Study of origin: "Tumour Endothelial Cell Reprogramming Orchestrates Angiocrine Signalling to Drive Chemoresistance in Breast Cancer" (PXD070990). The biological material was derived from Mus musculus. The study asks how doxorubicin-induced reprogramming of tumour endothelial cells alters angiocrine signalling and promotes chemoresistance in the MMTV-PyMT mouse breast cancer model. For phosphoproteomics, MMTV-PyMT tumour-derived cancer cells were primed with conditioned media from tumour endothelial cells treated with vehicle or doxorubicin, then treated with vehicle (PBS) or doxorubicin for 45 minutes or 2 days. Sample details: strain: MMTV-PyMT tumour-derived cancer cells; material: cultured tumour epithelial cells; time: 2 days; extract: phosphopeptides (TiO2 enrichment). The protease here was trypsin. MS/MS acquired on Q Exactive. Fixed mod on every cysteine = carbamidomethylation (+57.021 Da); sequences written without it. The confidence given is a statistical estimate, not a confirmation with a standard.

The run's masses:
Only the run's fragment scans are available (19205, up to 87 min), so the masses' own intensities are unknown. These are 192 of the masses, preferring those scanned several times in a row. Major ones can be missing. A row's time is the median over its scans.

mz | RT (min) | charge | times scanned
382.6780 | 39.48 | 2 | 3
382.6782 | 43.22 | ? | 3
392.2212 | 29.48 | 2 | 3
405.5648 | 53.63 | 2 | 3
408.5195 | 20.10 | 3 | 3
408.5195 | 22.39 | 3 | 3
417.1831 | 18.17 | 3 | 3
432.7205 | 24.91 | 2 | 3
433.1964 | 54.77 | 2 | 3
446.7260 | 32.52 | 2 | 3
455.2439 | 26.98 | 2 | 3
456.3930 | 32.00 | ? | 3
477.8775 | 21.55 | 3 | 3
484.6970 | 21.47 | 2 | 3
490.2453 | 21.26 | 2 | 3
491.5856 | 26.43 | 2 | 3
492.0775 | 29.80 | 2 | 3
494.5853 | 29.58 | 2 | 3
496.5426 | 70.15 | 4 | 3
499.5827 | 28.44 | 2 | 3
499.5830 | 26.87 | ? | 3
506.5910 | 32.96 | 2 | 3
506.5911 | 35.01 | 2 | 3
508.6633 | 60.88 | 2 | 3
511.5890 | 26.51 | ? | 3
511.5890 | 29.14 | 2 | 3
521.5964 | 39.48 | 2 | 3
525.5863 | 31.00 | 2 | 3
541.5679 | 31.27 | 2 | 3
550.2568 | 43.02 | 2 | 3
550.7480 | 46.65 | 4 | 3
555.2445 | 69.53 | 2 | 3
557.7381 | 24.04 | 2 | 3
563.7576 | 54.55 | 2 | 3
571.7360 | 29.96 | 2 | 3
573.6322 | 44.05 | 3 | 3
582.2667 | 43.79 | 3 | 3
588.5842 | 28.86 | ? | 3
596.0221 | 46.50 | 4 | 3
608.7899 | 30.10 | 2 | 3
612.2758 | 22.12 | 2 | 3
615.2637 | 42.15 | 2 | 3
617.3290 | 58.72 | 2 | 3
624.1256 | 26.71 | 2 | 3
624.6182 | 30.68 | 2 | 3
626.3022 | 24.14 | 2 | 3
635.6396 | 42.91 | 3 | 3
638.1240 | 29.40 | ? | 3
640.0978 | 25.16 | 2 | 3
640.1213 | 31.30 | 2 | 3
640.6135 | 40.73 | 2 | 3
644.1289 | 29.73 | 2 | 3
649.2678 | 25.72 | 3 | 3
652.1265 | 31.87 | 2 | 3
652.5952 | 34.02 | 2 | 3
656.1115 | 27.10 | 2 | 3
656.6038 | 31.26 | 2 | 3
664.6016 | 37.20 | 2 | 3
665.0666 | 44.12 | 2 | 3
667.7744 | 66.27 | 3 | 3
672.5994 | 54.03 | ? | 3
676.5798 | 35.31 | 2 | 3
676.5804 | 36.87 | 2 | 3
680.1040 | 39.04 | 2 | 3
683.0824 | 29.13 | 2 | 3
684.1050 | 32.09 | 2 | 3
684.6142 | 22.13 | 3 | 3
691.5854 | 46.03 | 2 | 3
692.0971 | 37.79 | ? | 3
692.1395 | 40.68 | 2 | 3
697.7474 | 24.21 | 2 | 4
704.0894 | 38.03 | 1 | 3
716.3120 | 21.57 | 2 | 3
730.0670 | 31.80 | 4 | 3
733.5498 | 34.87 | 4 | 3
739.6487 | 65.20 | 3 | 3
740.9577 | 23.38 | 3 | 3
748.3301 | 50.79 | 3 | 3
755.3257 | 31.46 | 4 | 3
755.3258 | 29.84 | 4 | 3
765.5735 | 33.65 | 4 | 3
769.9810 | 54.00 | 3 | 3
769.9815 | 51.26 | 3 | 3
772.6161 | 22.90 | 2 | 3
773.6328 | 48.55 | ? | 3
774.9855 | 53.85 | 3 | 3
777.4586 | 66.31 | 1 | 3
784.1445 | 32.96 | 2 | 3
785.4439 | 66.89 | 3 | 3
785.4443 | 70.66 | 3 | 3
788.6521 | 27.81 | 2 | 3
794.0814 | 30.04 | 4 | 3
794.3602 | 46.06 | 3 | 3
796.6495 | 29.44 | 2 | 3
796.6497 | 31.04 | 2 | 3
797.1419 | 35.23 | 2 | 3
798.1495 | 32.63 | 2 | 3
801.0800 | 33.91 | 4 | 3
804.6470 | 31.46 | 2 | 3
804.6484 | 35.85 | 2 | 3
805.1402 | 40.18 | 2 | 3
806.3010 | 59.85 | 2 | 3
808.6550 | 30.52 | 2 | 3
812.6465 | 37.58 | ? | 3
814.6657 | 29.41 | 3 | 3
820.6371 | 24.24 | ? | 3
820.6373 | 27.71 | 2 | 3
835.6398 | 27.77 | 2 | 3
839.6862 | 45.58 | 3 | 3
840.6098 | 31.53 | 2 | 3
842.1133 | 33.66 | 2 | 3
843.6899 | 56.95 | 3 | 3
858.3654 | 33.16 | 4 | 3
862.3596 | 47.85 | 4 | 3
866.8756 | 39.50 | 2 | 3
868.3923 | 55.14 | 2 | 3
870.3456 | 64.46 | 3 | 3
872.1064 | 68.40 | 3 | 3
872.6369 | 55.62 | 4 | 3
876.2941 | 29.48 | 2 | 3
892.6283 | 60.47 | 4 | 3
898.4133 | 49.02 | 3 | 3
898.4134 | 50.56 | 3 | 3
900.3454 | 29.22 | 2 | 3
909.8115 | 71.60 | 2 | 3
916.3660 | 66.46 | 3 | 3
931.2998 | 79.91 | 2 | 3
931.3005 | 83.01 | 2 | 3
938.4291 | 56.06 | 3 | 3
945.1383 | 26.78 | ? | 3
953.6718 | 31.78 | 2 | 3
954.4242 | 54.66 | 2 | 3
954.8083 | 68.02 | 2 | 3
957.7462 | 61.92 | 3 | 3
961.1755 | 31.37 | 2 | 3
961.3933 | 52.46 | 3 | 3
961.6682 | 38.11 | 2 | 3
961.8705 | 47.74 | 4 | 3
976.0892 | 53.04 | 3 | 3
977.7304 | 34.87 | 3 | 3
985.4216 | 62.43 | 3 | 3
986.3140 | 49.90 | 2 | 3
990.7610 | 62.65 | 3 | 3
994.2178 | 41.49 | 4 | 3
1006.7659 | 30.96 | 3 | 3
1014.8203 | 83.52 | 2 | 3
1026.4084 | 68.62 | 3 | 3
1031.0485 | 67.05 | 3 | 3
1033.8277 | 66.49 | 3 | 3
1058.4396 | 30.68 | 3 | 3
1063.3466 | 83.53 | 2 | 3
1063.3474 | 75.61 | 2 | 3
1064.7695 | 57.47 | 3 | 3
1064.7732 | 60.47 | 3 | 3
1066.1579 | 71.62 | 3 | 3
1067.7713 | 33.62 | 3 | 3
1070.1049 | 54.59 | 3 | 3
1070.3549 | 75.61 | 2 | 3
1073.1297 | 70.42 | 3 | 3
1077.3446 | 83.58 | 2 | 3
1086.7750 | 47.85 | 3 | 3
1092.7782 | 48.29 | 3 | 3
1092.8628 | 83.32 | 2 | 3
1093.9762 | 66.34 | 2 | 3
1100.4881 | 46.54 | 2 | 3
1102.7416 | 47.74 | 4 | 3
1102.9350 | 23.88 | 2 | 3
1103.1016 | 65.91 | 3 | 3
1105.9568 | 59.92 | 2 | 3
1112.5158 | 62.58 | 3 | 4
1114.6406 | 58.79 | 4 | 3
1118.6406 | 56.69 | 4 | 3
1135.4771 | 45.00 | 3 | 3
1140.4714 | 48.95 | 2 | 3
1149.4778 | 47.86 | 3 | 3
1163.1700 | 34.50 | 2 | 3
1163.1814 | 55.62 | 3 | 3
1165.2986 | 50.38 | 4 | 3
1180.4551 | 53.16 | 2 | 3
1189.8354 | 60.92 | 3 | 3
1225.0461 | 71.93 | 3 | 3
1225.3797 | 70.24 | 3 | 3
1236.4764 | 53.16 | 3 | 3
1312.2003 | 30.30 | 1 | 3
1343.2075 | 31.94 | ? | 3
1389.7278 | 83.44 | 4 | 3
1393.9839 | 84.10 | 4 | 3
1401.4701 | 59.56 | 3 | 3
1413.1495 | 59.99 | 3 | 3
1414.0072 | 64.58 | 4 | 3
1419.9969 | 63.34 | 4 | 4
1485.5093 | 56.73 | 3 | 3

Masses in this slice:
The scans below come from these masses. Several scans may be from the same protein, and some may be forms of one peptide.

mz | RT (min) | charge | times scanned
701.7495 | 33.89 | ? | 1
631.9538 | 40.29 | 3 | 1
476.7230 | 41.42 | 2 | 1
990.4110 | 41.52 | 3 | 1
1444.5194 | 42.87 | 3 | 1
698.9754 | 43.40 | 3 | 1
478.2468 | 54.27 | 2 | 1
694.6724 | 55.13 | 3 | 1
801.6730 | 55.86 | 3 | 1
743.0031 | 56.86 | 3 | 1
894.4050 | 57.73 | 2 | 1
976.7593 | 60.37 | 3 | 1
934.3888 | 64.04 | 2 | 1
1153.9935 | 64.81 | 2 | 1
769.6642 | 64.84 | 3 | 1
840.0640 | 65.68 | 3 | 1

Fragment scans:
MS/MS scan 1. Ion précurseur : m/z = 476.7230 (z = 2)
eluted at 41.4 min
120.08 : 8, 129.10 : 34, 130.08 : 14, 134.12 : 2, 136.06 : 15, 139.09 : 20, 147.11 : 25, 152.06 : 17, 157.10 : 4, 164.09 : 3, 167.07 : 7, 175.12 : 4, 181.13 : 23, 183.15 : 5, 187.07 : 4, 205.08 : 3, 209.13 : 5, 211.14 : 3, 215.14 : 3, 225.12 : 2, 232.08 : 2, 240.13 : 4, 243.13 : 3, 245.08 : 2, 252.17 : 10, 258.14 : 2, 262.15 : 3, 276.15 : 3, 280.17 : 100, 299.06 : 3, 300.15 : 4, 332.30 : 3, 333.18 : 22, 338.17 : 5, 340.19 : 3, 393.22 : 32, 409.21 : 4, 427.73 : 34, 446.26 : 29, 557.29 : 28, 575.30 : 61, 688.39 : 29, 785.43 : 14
Sequence: S[Phospho]PLELGEK (0.99)
From: NGFI-A-binding protein 2 (Nab2, Q61127)
Peak identities: 129.10 is y1-18, 130.08 is y1-17, 147.11 is y1, 183.15 is int(PL-28), 187.07 is int(GE), 211.14 is int(PL), 215.14 is int(LE-28), 243.13 is int(LE), 258.14 is y2-18, 276.15 is y2, 280.17 is b3-98, 300.15 is int(ELG), 333.18 is y3, 340.19 is int(PLE), 393.22 is y7^2, 409.21 is b4-98, 427.73 is parent-98^2, 446.26 is y4, 557.29 is y5-18, 575.30 is y5, 688.39 is y6, 785.43 is y7

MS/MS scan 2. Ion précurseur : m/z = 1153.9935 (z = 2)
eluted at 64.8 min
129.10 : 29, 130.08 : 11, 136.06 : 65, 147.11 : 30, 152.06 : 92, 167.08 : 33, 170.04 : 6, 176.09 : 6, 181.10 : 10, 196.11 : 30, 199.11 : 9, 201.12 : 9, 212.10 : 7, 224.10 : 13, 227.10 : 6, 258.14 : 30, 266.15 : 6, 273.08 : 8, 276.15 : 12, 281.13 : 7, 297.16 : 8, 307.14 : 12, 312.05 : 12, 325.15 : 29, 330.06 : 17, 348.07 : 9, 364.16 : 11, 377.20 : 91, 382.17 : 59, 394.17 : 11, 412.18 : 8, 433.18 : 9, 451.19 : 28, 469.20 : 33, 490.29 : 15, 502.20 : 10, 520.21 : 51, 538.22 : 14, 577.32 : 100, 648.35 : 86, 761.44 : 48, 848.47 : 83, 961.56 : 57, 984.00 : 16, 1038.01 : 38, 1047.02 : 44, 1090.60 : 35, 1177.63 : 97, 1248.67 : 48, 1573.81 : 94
Sequence: GS[Phospho]PTGSS[Phospho]PNNASELSLASLTEK (0.70) / GSPT[Phospho]GSS[Phospho]PNNASELSLASLTEK (0.20) / GSPTGS[Phospho]S[Phospho]PNNASELSLASLTEK (0.05)
From: Cytospin-B (Specc1, Q5SXY1)
Peak identities for the first candidate: 129.10 is y1-18, 130.08 is y1-17, 147.11 is y1, 181.10 is int(PT-18), 199.11 is int(PT), 201.12 is int(LS), 212.10 is int(PN), 224.10 is b3-98, 258.14 is y2-18, 276.15 is y2, 325.15 is b4-98, 377.20 is y3, 382.17 is b5-98, 469.20 is b6-98, 490.29 is y4, 577.32 is y5, 648.35 is y6, 761.44 is y7, 848.47 is y8, 961.56 is y9, 1090.60 is y10, 1177.63 is y11, 1248.67 is y12, 1573.81 is y15

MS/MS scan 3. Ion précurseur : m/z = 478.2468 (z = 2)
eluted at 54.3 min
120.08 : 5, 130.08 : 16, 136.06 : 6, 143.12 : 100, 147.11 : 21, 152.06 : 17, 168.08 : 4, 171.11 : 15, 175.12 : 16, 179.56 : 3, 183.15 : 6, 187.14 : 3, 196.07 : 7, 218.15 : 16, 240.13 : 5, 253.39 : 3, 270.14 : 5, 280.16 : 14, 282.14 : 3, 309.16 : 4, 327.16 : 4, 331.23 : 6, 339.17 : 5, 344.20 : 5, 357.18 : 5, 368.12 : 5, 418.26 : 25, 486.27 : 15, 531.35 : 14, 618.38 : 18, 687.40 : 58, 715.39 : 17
Sequence: GLS[Phospho]SLSLAK (0.98)
From: Rho guanine nucleotide exchange factor 2 (Arhgef2, Q60875)
Peak identities: 130.08 is y1-17, 143.12 is a2, 147.11 is y1, 171.11 is b2, 218.15 is y2, 240.13 is b3-98, 327.16 is b4-98, 331.23 is y3, 344.20 is y7-98^2, 368.12 is int(LS[Phospho]S), 418.26 is y4, 531.35 is y5, 618.38 is y6, 687.40 is y7-98

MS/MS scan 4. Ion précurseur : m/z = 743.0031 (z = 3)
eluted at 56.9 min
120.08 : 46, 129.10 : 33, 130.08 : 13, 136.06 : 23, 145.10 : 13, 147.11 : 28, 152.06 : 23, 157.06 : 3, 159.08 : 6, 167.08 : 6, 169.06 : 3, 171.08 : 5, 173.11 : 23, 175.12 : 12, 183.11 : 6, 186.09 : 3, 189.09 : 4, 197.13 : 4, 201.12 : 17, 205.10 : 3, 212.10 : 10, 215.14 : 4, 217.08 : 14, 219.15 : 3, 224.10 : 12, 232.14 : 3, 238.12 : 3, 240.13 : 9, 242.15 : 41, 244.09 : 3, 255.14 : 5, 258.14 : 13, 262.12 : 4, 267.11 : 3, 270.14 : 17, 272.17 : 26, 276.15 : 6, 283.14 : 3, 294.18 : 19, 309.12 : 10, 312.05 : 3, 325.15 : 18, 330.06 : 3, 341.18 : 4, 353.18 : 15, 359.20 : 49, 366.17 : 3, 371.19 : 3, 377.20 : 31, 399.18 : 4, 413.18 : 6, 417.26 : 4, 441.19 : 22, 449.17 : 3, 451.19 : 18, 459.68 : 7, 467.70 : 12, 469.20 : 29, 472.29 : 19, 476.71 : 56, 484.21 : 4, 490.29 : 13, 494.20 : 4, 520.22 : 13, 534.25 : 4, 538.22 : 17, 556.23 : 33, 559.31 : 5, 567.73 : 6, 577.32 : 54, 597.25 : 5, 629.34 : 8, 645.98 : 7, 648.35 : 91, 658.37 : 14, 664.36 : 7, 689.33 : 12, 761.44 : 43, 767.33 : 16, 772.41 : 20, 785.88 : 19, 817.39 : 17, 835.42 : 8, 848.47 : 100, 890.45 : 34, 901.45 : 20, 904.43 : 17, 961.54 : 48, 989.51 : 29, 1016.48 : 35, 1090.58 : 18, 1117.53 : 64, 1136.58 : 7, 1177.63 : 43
Sequence: GSPTGSS[Phospho]PNNASELSLASLTEK (0.40) / GSPTGS[Phospho]SPNNASELSLASLTEK (0.20) / GS[Phospho]PTGSSPNNASELSLASLTEK (0.20)
From: Cytospin-B (Specc1, Q5SXY1)
Peak identities for the first candidate: 129.10 is y1-18, 130.08 is y1-17, 147.11 is y1, 224.10 is b3-18, 258.14 is y2-18, 276.15 is y2, 325.15 is b4-18, 377.20 is y3, 469.20 is b6-18, 484.21 is int(PNNAS), 490.29 is y4, 556.23 is b7-98, 559.31 is y5-18, 577.32 is y5, 648.35 is y6, 761.44 is y7, 767.33 is b9-98, 848.47 is y8, 961.54 is y9, 1177.63 is y11

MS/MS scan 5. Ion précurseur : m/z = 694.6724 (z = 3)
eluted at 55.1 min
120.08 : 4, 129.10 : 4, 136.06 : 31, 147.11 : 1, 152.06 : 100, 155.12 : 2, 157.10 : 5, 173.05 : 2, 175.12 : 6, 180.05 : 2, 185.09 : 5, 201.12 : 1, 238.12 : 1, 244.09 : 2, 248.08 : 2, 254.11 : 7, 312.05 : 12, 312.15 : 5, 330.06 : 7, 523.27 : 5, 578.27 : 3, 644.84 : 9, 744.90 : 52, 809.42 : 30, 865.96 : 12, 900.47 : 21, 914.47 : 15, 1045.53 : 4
Sequence: SPS[Phospho]LESLSRPPSLGFGNTR (0.90)
From: Cytospin-B (Specc1, Q5SXY1)
Peak identities: 120.08 is imm. F, 157.10 is a2, 175.12 is y1, 185.09 is b2, 201.12 is int(SL), 254.11 is b3-98, 523.27 is y10^2, 644.84 is y12^2, 744.90 is y14^2, 809.42 is y15^2, 865.96 is y16^2, 900.47 is y17-98^2, 1045.53 is y10

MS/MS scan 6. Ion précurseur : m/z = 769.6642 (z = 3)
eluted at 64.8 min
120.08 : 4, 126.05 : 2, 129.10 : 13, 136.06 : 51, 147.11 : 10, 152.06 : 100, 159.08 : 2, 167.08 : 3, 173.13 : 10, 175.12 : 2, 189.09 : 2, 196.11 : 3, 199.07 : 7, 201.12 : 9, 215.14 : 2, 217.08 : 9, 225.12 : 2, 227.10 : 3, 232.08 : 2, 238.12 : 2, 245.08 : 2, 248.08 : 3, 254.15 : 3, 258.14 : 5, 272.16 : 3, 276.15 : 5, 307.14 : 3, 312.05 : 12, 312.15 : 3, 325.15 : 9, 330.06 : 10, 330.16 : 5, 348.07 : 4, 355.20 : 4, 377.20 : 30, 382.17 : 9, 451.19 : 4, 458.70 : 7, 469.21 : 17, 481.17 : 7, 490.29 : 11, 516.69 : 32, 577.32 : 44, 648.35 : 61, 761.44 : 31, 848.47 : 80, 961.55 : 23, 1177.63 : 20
Sequence: GS[Phospho]PTGSS[Phospho]PNNASELSLASLTEK (0.75) / GSPTGS[Phospho]S[Phospho]PNNASELSLASLTEK (0.10) / GSPT[Phospho]GSS[Phospho]PNNASELSLASLTEK (0.10)
From: Cytospin-B (Specc1, Q5SXY1)
Peak identities for the first candidate: 129.10 is y1-18, 147.11 is y1, 159.08 is int(TG), 173.13 is int(LS-28), 189.09 is int(SE-28), 199.07 is int(SE-18), 201.12 is int(LS), 215.14 is int(LT), 217.08 is int(SE), 254.15 is int(SLA-18), 258.14 is y2-18, 272.16 is int(SLA), 276.15 is y2, 312.15 is int(SEL-18), 325.15 is b4-98, 330.16 is int(SEL), 377.20 is y3, 382.17 is b5-98, 469.21 is b6-98, 490.29 is y4, 577.32 is y5, 648.35 is y6, 761.44 is y7, 848.47 is y8, 961.55 is y9, 1177.63 is y11

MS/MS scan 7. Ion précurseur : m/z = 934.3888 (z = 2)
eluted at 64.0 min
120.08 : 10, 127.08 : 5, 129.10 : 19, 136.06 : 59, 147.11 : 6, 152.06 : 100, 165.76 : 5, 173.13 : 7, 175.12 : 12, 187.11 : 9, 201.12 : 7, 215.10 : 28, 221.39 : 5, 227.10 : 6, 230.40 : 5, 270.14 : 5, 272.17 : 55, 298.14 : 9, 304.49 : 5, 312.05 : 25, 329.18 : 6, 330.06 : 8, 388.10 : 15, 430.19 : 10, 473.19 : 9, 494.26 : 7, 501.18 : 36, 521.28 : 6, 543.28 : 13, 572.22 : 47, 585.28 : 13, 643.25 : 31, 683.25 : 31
Sequence: DVTNLT[Phospho]VGGFTPM[Oxidation]S[Phospho]PR (0.85) / DVTNLTVGGFT[Phospho]PM[Oxidation]S[Phospho]PR (0.05)
From: Transcription elongation factor SPT5 (Supt5h, O55201)
Peak identities for the first candidate: 120.08 is imm. F, 175.12 is y1, 187.11 is a2, 215.10 is b2, 272.17 is y2, 298.14 is b3-18, 329.18 is int(TNL), 430.19 is b4, 543.28 is b5, 585.28 is y5-98, 683.25 is y5

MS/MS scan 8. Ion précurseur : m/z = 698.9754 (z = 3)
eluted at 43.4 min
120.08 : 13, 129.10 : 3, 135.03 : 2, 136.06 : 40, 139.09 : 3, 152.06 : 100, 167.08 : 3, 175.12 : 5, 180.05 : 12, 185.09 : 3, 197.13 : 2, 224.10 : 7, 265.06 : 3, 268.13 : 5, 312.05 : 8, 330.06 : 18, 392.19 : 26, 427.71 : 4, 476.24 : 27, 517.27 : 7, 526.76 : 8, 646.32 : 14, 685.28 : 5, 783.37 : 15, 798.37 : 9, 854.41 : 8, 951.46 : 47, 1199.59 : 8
Sequence: S[Phospho]PTNSSEIFTPAHEENVR (0.70) / SPTNSS[Phospho]EIFTPAHEENVR (0.10) / SPTNS[Phospho]SEIFTPAHEENVR (0.10) / SPT[Phospho]NSSEIFTPAHEENVR (0.05)
From: Mapk-regulated corepressor-interacting protein 1 (Mcrip1, Q3UGS4)
Peak identities for the first candidate: 120.08 is imm. F, 167.08 is b2-98, 175.12 is y1, 265.06 is b2, 268.13 is b3-98, 392.19 is y6^2, 427.71 is y7^2, 476.24 is y8^2, 517.27 is y4, 526.76 is y9^2, 646.32 is y5, 685.28 is b7-98, 783.37 is y6, 798.37 is b8-98, 854.41 is y7, 951.46 is y8, 1199.59 is y10

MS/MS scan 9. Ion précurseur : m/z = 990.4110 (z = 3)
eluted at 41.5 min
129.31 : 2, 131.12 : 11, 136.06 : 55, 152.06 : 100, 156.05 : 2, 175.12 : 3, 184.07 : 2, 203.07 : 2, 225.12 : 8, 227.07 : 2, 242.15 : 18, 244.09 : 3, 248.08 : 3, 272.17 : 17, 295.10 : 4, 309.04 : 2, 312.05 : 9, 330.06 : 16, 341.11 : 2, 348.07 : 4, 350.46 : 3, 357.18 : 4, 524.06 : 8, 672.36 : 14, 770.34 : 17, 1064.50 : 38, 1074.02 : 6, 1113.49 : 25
Sequence: LQDSSDPDTGSEEEVSSRLS[Phospho]PPHS[Phospho]PR (0.40) / LQDSSDPDTGSEEEVSS[Phospho]RLSPPHS[Phospho]PR (0.05) / LQDSSDPDTGSEEEVS[Phospho]SRLSPPHS[Phospho]PR (0.05) / LQDSSDPDTGS[Phospho]EEEVSSRLSPPHS[Phospho]PR (0.05)
From: Rho guanine nucleotide exchange factor 2 (Arhgef2, Q60875), if the peptide is right
Peak identities for the first candidate: 175.12 is y1, 225.12 is b2-17, 242.15 is b2, 272.17 is y2, 357.18 is b3, 672.36 is y6-98, 770.34 is y6, 1113.49 is y20-98^2

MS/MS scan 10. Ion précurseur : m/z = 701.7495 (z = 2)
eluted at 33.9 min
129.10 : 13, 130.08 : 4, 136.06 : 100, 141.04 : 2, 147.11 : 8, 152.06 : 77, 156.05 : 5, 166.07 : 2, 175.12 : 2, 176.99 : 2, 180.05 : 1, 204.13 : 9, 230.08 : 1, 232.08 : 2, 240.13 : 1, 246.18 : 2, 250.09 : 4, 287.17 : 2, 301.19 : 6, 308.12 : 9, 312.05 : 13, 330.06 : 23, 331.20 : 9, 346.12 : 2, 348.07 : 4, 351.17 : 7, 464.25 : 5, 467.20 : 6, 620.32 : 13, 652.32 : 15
Sequence: SGYM[Oxidation]S[Phospho]DSDLM[Oxidation]GK (0.55) / SGYM[Oxidation]SDS[Phospho]DLM[Oxidation]GK (0.35)
From: Neuron navigator 1 (Nav1, Q8CH77)
Peak identities for the first candidate: 129.10 is y1-18, 130.08 is y1-17, 147.11 is y1, 204.13 is y2, 287.17 is y3-64, 308.12 is b3, 351.17 is y3, 464.25 is y4

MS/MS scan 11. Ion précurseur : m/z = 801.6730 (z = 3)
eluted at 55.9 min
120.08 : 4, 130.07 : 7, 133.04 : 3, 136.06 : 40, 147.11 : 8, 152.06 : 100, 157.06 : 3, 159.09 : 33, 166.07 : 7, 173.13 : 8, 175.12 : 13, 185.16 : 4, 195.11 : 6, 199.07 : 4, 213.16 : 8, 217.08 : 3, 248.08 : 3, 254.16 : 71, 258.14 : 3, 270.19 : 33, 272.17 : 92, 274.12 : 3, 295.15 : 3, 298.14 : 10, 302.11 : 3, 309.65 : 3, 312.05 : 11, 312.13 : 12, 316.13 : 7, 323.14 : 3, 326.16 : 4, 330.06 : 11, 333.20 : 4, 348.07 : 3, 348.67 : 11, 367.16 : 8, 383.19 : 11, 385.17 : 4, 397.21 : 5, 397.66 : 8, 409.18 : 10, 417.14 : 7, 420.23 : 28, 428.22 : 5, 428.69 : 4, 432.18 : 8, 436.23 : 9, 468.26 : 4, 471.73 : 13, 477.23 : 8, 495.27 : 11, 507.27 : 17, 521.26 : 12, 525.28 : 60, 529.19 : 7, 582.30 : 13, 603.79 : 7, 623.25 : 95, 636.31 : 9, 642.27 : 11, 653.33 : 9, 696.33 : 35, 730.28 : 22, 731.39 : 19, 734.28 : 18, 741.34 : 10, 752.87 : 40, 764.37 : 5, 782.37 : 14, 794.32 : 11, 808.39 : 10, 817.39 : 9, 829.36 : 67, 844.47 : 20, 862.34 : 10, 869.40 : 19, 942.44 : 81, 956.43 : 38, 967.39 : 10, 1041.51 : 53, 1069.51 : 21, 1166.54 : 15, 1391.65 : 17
Sequence: RPPS[Phospho]PDVIVLS[Phospho]DSEQPSS[Phospho]PR (0.85) / RPPS[Phospho]PDVIVLS[Phospho]DSEQPS[Phospho]SPR (0.15)
From: Transcriptional repressor p66 alpha (Gatad2a, Q8CHY6)
Peak identities for the first candidate: 175.12 is y1, 185.16 is int(VI-28), 199.07 is int(SE-18), 213.16 is int(VI), 217.08 is int(SE), 254.16 is b2, 272.17 is y2, 312.13 is y5^2, 333.20 is b3-18, 367.16 is y6-18^2, 420.23 is b4-98, 428.22 is y4-98, 471.73 is b8^2, 521.26 is b9^2, 525.28 is y5-98, 623.25 is y5, 653.33 is y6-98, 730.28 is b6, 734.28 is y6-17, 782.37 is y7-98, 829.36 is b7, 844.47 is b8-98, 862.34 is y7-18, 942.44 is b8, 967.39 is y8, 1041.51 is b9

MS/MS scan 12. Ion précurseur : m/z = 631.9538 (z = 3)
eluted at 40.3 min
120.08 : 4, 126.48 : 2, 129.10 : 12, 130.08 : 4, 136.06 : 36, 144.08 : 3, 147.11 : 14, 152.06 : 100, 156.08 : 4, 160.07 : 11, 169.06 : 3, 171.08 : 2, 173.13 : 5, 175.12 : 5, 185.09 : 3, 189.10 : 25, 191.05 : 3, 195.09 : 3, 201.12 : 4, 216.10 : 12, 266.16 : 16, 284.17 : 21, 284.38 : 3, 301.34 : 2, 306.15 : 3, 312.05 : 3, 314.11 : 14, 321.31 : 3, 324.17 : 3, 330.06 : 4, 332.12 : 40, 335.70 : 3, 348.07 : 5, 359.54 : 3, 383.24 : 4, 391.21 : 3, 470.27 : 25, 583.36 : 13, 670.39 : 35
Sequence: S[Phospho]FDLGHSGGTGQSISVHK (0.70) / SFDLGHS[Phospho]GGTGQSISVHK (0.10) / SFDLGHSGGT[Phospho]GQSISVHK (0.05)
From: Cytospin-B (Specc1, Q5SXY1)
Peak identities for the first candidate: 120.08 is imm. F, 129.10 is y1-18, 130.08 is y1-17, 147.11 is y1, 216.10 is int(GGT), 266.16 is y2-18, 284.17 is y2, 324.17 is int(SVH), 332.12 is b3-98, 335.70 is y6^2, 383.24 is y3, 391.21 is y7-17^2, 470.27 is y4, 583.36 is y5, 670.39 is y6

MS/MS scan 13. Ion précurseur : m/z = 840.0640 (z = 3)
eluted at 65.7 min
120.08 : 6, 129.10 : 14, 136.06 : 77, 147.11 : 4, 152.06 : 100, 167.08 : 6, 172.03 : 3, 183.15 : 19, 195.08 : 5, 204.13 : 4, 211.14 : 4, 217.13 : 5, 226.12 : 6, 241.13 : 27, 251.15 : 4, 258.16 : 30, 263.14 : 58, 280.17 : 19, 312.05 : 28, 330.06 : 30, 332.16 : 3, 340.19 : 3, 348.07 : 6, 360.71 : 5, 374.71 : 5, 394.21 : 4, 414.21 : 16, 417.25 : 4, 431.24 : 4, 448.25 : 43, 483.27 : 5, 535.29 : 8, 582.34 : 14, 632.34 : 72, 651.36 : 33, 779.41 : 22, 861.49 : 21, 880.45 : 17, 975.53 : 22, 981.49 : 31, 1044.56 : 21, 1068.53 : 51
Sequence: TRPGAVS[Phospho]PLNS[Phospho]PLSTTFPSPFGK (0.99)
From: Triple functional domain protein (Trio, Q0KL02)
Peak identities: 120.08 is imm. F, 129.10 is y1-18, 147.11 is y1, 183.15 is int(PL-28), 204.13 is y2, 211.14 is int(PL), 226.12 is int(PGA), 241.13 is b2-17, 258.16 is b2, 332.16 is int(FPS), 374.71 is b8-98^2, 448.25 is y4, 483.27 is b5, 535.29 is y5, 582.34 is b6, 632.34 is y6, 651.36 is b7-98, 779.41 is y7, 861.49 is b9-98, 880.45 is y8, 975.53 is b10-98, 981.49 is y9, 1068.53 is y10

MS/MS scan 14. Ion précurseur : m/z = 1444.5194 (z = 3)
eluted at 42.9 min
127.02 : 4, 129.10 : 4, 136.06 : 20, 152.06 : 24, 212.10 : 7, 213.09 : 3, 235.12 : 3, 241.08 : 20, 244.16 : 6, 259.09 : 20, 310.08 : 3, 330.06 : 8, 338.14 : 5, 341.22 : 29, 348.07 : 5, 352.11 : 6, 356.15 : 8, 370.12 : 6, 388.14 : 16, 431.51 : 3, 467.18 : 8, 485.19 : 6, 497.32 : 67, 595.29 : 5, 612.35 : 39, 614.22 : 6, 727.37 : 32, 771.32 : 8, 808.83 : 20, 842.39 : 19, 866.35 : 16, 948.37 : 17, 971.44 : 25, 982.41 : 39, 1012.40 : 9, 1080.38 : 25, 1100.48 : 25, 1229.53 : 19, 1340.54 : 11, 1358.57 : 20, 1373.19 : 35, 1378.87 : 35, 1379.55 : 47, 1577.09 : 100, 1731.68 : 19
Sequence: S[Phospho]AAGS[Phospho]EKEEEPEEEEEEEEEYDEEEEEEDDDRPPK at M+1 (0.90)
From: Transcription elongation factor SPT5 (Supt5h, O55201)
Peak identities: 129.10 is y1-18, 212.10 is b3-98, 241.08 is int(EE-18), 244.16 is y2, 259.09 is int(EE), 310.08 is b3, 341.22 is y3, 356.15 is int(EEP), 370.12 is int(EEE-18), 388.14 is int(EEE), 485.19 is int(EEEP), 497.32 is y4, 612.35 is y5, 727.37 is y6, 808.83 is y13^2, 842.39 is y7, 866.35 is y14^2, 971.44 is y8, 1012.40 is y16^2, 1080.38 is b10-98, 1100.48 is y9, 1229.53 is y10, 1340.54 is y11-18, 1358.57 is y11, 1577.09 is y25^2, 1731.68 is y14

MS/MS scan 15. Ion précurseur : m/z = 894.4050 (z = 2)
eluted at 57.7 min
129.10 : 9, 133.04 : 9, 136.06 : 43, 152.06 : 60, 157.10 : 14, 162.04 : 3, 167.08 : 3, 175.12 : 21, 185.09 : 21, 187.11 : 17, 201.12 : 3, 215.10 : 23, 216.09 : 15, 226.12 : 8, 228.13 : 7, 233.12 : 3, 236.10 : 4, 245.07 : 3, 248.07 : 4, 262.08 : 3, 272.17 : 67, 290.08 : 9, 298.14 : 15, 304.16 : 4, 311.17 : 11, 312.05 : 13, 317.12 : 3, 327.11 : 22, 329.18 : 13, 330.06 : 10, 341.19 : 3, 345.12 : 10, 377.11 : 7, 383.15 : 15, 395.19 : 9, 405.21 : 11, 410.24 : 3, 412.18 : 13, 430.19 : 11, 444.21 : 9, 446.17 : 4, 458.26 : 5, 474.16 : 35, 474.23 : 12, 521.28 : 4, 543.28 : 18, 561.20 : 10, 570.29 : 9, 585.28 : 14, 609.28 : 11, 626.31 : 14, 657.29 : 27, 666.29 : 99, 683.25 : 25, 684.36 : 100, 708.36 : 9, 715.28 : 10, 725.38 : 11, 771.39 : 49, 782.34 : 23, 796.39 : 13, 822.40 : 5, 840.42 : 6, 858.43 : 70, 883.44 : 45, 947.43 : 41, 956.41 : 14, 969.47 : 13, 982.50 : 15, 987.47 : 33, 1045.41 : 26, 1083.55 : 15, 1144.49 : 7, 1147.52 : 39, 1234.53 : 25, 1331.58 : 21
Compared with scan 7, the neutral mass is about 79.97 Da lighter. Recurring here: scan 7's b2, b4, b5, y1, y2 and y5.
Sequence: DVTNLTVGGFTPM[Oxidation]S[Phospho]PR (0.99)
From: Transcription elongation factor SPT5 (Supt5h, O55201)
Peak identities: 175.12 is y1, 187.11 is a2, 215.10 is b2, 272.17 is y2, 298.14 is b3-18, 311.17 is int(TNL-18), 329.18 is int(TNL), 341.19 is y3-98, 412.18 is b4-18, 430.19 is b4, 543.28 is b5, 585.28 is y5-98, 626.31 is b6-18, 683.25 is y5, 725.38 is b7-18, 947.43 is y9-98, 987.47 is b10-17, 1045.41 is y9, 1144.49 is y10

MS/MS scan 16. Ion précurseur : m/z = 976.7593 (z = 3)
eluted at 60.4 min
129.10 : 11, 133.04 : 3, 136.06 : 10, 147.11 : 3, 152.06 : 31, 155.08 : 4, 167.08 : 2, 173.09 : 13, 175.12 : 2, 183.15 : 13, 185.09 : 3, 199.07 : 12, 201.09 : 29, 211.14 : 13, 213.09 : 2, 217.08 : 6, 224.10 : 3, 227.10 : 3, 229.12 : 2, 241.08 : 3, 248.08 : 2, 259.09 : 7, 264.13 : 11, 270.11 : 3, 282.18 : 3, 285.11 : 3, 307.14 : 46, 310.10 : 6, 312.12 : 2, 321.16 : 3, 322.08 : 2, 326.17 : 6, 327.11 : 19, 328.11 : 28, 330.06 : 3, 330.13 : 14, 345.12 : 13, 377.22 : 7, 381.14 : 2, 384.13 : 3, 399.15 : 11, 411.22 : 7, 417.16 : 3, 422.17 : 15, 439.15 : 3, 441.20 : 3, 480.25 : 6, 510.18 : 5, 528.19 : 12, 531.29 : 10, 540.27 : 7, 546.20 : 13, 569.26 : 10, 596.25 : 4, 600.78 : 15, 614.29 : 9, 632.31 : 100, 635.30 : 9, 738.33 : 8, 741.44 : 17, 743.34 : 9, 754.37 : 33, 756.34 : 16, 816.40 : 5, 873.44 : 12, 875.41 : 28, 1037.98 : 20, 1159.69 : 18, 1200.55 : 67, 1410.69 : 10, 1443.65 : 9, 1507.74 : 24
Sequence: AEESEPLPSCPGS[Phospho]PPLPDDLQPLDCK (0.75) / AEESEPLPS[Phospho]CPGSPPLPDDLQPLDCK (0.25)
From: STAGA complex 65 subunit gamma (Supt7l, Q9CZV5)
Peak identities for the first candidate: 129.10 is y1-18, 133.04 is imm. C(cam), 147.11 is y1, 155.08 is int(PG), 167.08 is int(PS-18), 173.09 is a2, 183.15 is int(PL-28), 185.09 is int(PS), 199.07 is int(ES-18), 201.09 is b2, 211.14 is int(PL), 213.09 is int(PD), 217.08 is int(ES), 227.10 is int(EP), 229.12 is int(DL), 241.08 is int(EE-18), 259.09 is int(EE), 307.14 is y2, 312.12 is b3-18, 322.08 is int(PGS[Phospho]), 326.17 is int(LPD), 327.11 is int(PSC-18), 328.11 is int(PDD), 330.13 is b3, 345.12 is int(PSC), 399.15 is b4-18, 417.16 is b4, 422.17 is y3, 441.20 is int(LPDD), 528.19 is b5-18, 546.20 is b5, 569.26 is int(PDDLQ), 600.78 is y10^2, 632.31 is y5, 635.30 is int(PPLPDD), 738.33 is b7-18, 743.34 is y6-17, 754.37 is y13^2, 756.34 is b7, 873.44 is y7, 1037.98 is y19-98^2, 1200.55 is y10, 1410.69 is y12, 1507.74 is y13

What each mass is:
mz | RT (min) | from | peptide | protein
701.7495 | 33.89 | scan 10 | SGYM[Oxidation]S[Phospho]DSDLM[Oxidation]GK (site uncertain) | Nav1
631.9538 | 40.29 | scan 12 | S[Phospho]FDLGHSGGTGQSISVHK (site uncertain) | Specc1
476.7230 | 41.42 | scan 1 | S[Phospho]PLELGEK | Nab2
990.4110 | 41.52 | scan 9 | LQDSSDPDTGSEEEVSSRLS[Phospho]PPHS[Phospho]PR (only a guess) | Arhgef2, if the peptide is right
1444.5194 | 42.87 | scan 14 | S[Phospho]AAGS[Phospho]EKEEEPEEEEEEEEEYDEEEEEEDDDRPPK at M+1 | Supt5h
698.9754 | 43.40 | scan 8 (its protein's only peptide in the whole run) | S[Phospho]PTNSSEIFTPAHEENVR (site uncertain) | Mcrip1 (rests on one peptide)
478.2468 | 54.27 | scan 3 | GLS[Phospho]SLSLAK | Arhgef2
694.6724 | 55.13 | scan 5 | SPS[Phospho]LESLSRPPSLGFGNTR | Specc1
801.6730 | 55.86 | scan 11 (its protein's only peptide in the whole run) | RPPS[Phospho]PDVIVLS[Phospho]DSEQPSS[Phospho]PR (site uncertain) | Gatad2a (rests on one peptide)
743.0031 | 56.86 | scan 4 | GSPTGSS[Phospho]PNNASELSLASLTEK (site uncertain) | Specc1
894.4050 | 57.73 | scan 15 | DVTNLTVGGFTPM[Oxidation]S[Phospho]PR | Supt5h
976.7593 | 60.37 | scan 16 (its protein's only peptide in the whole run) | AEESEPLPSCPGS[Phospho]PPLPDDLQPLDCK (site uncertain) | Supt7l (rests on one peptide)
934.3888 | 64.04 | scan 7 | DVTNLT[Phospho]VGGFTPM[Oxidation]S[Phospho]PR (site uncertain) | Supt5h
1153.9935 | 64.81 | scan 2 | GS[Phospho]PTGSS[Phospho]PNNASELSLASLTEK (site uncertain) | Specc1
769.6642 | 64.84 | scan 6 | GS[Phospho]PTGSS[Phospho]PNNASELSLASLTEK (site uncertain) | Specc1
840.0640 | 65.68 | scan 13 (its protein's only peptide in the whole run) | TRPGAVS[Phospho]PLNS[Phospho]PLSTTFPSPFGK | Trio (rests on one peptide)

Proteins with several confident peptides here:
- Scans 2, 4, 5, 6 and 12: 3 peptides of Cytospin-B (Specc1, Q5SXY1). These scans cover residues 354-375, 826-843 and 912-930 of its 1067 residues.
- Scans 7, 14 and 15: 2 peptides of Transcription elongation factor SPT5 (Supt5h, O55201). These scans cover residues 32-66 and 651-666 of its 1082 residues.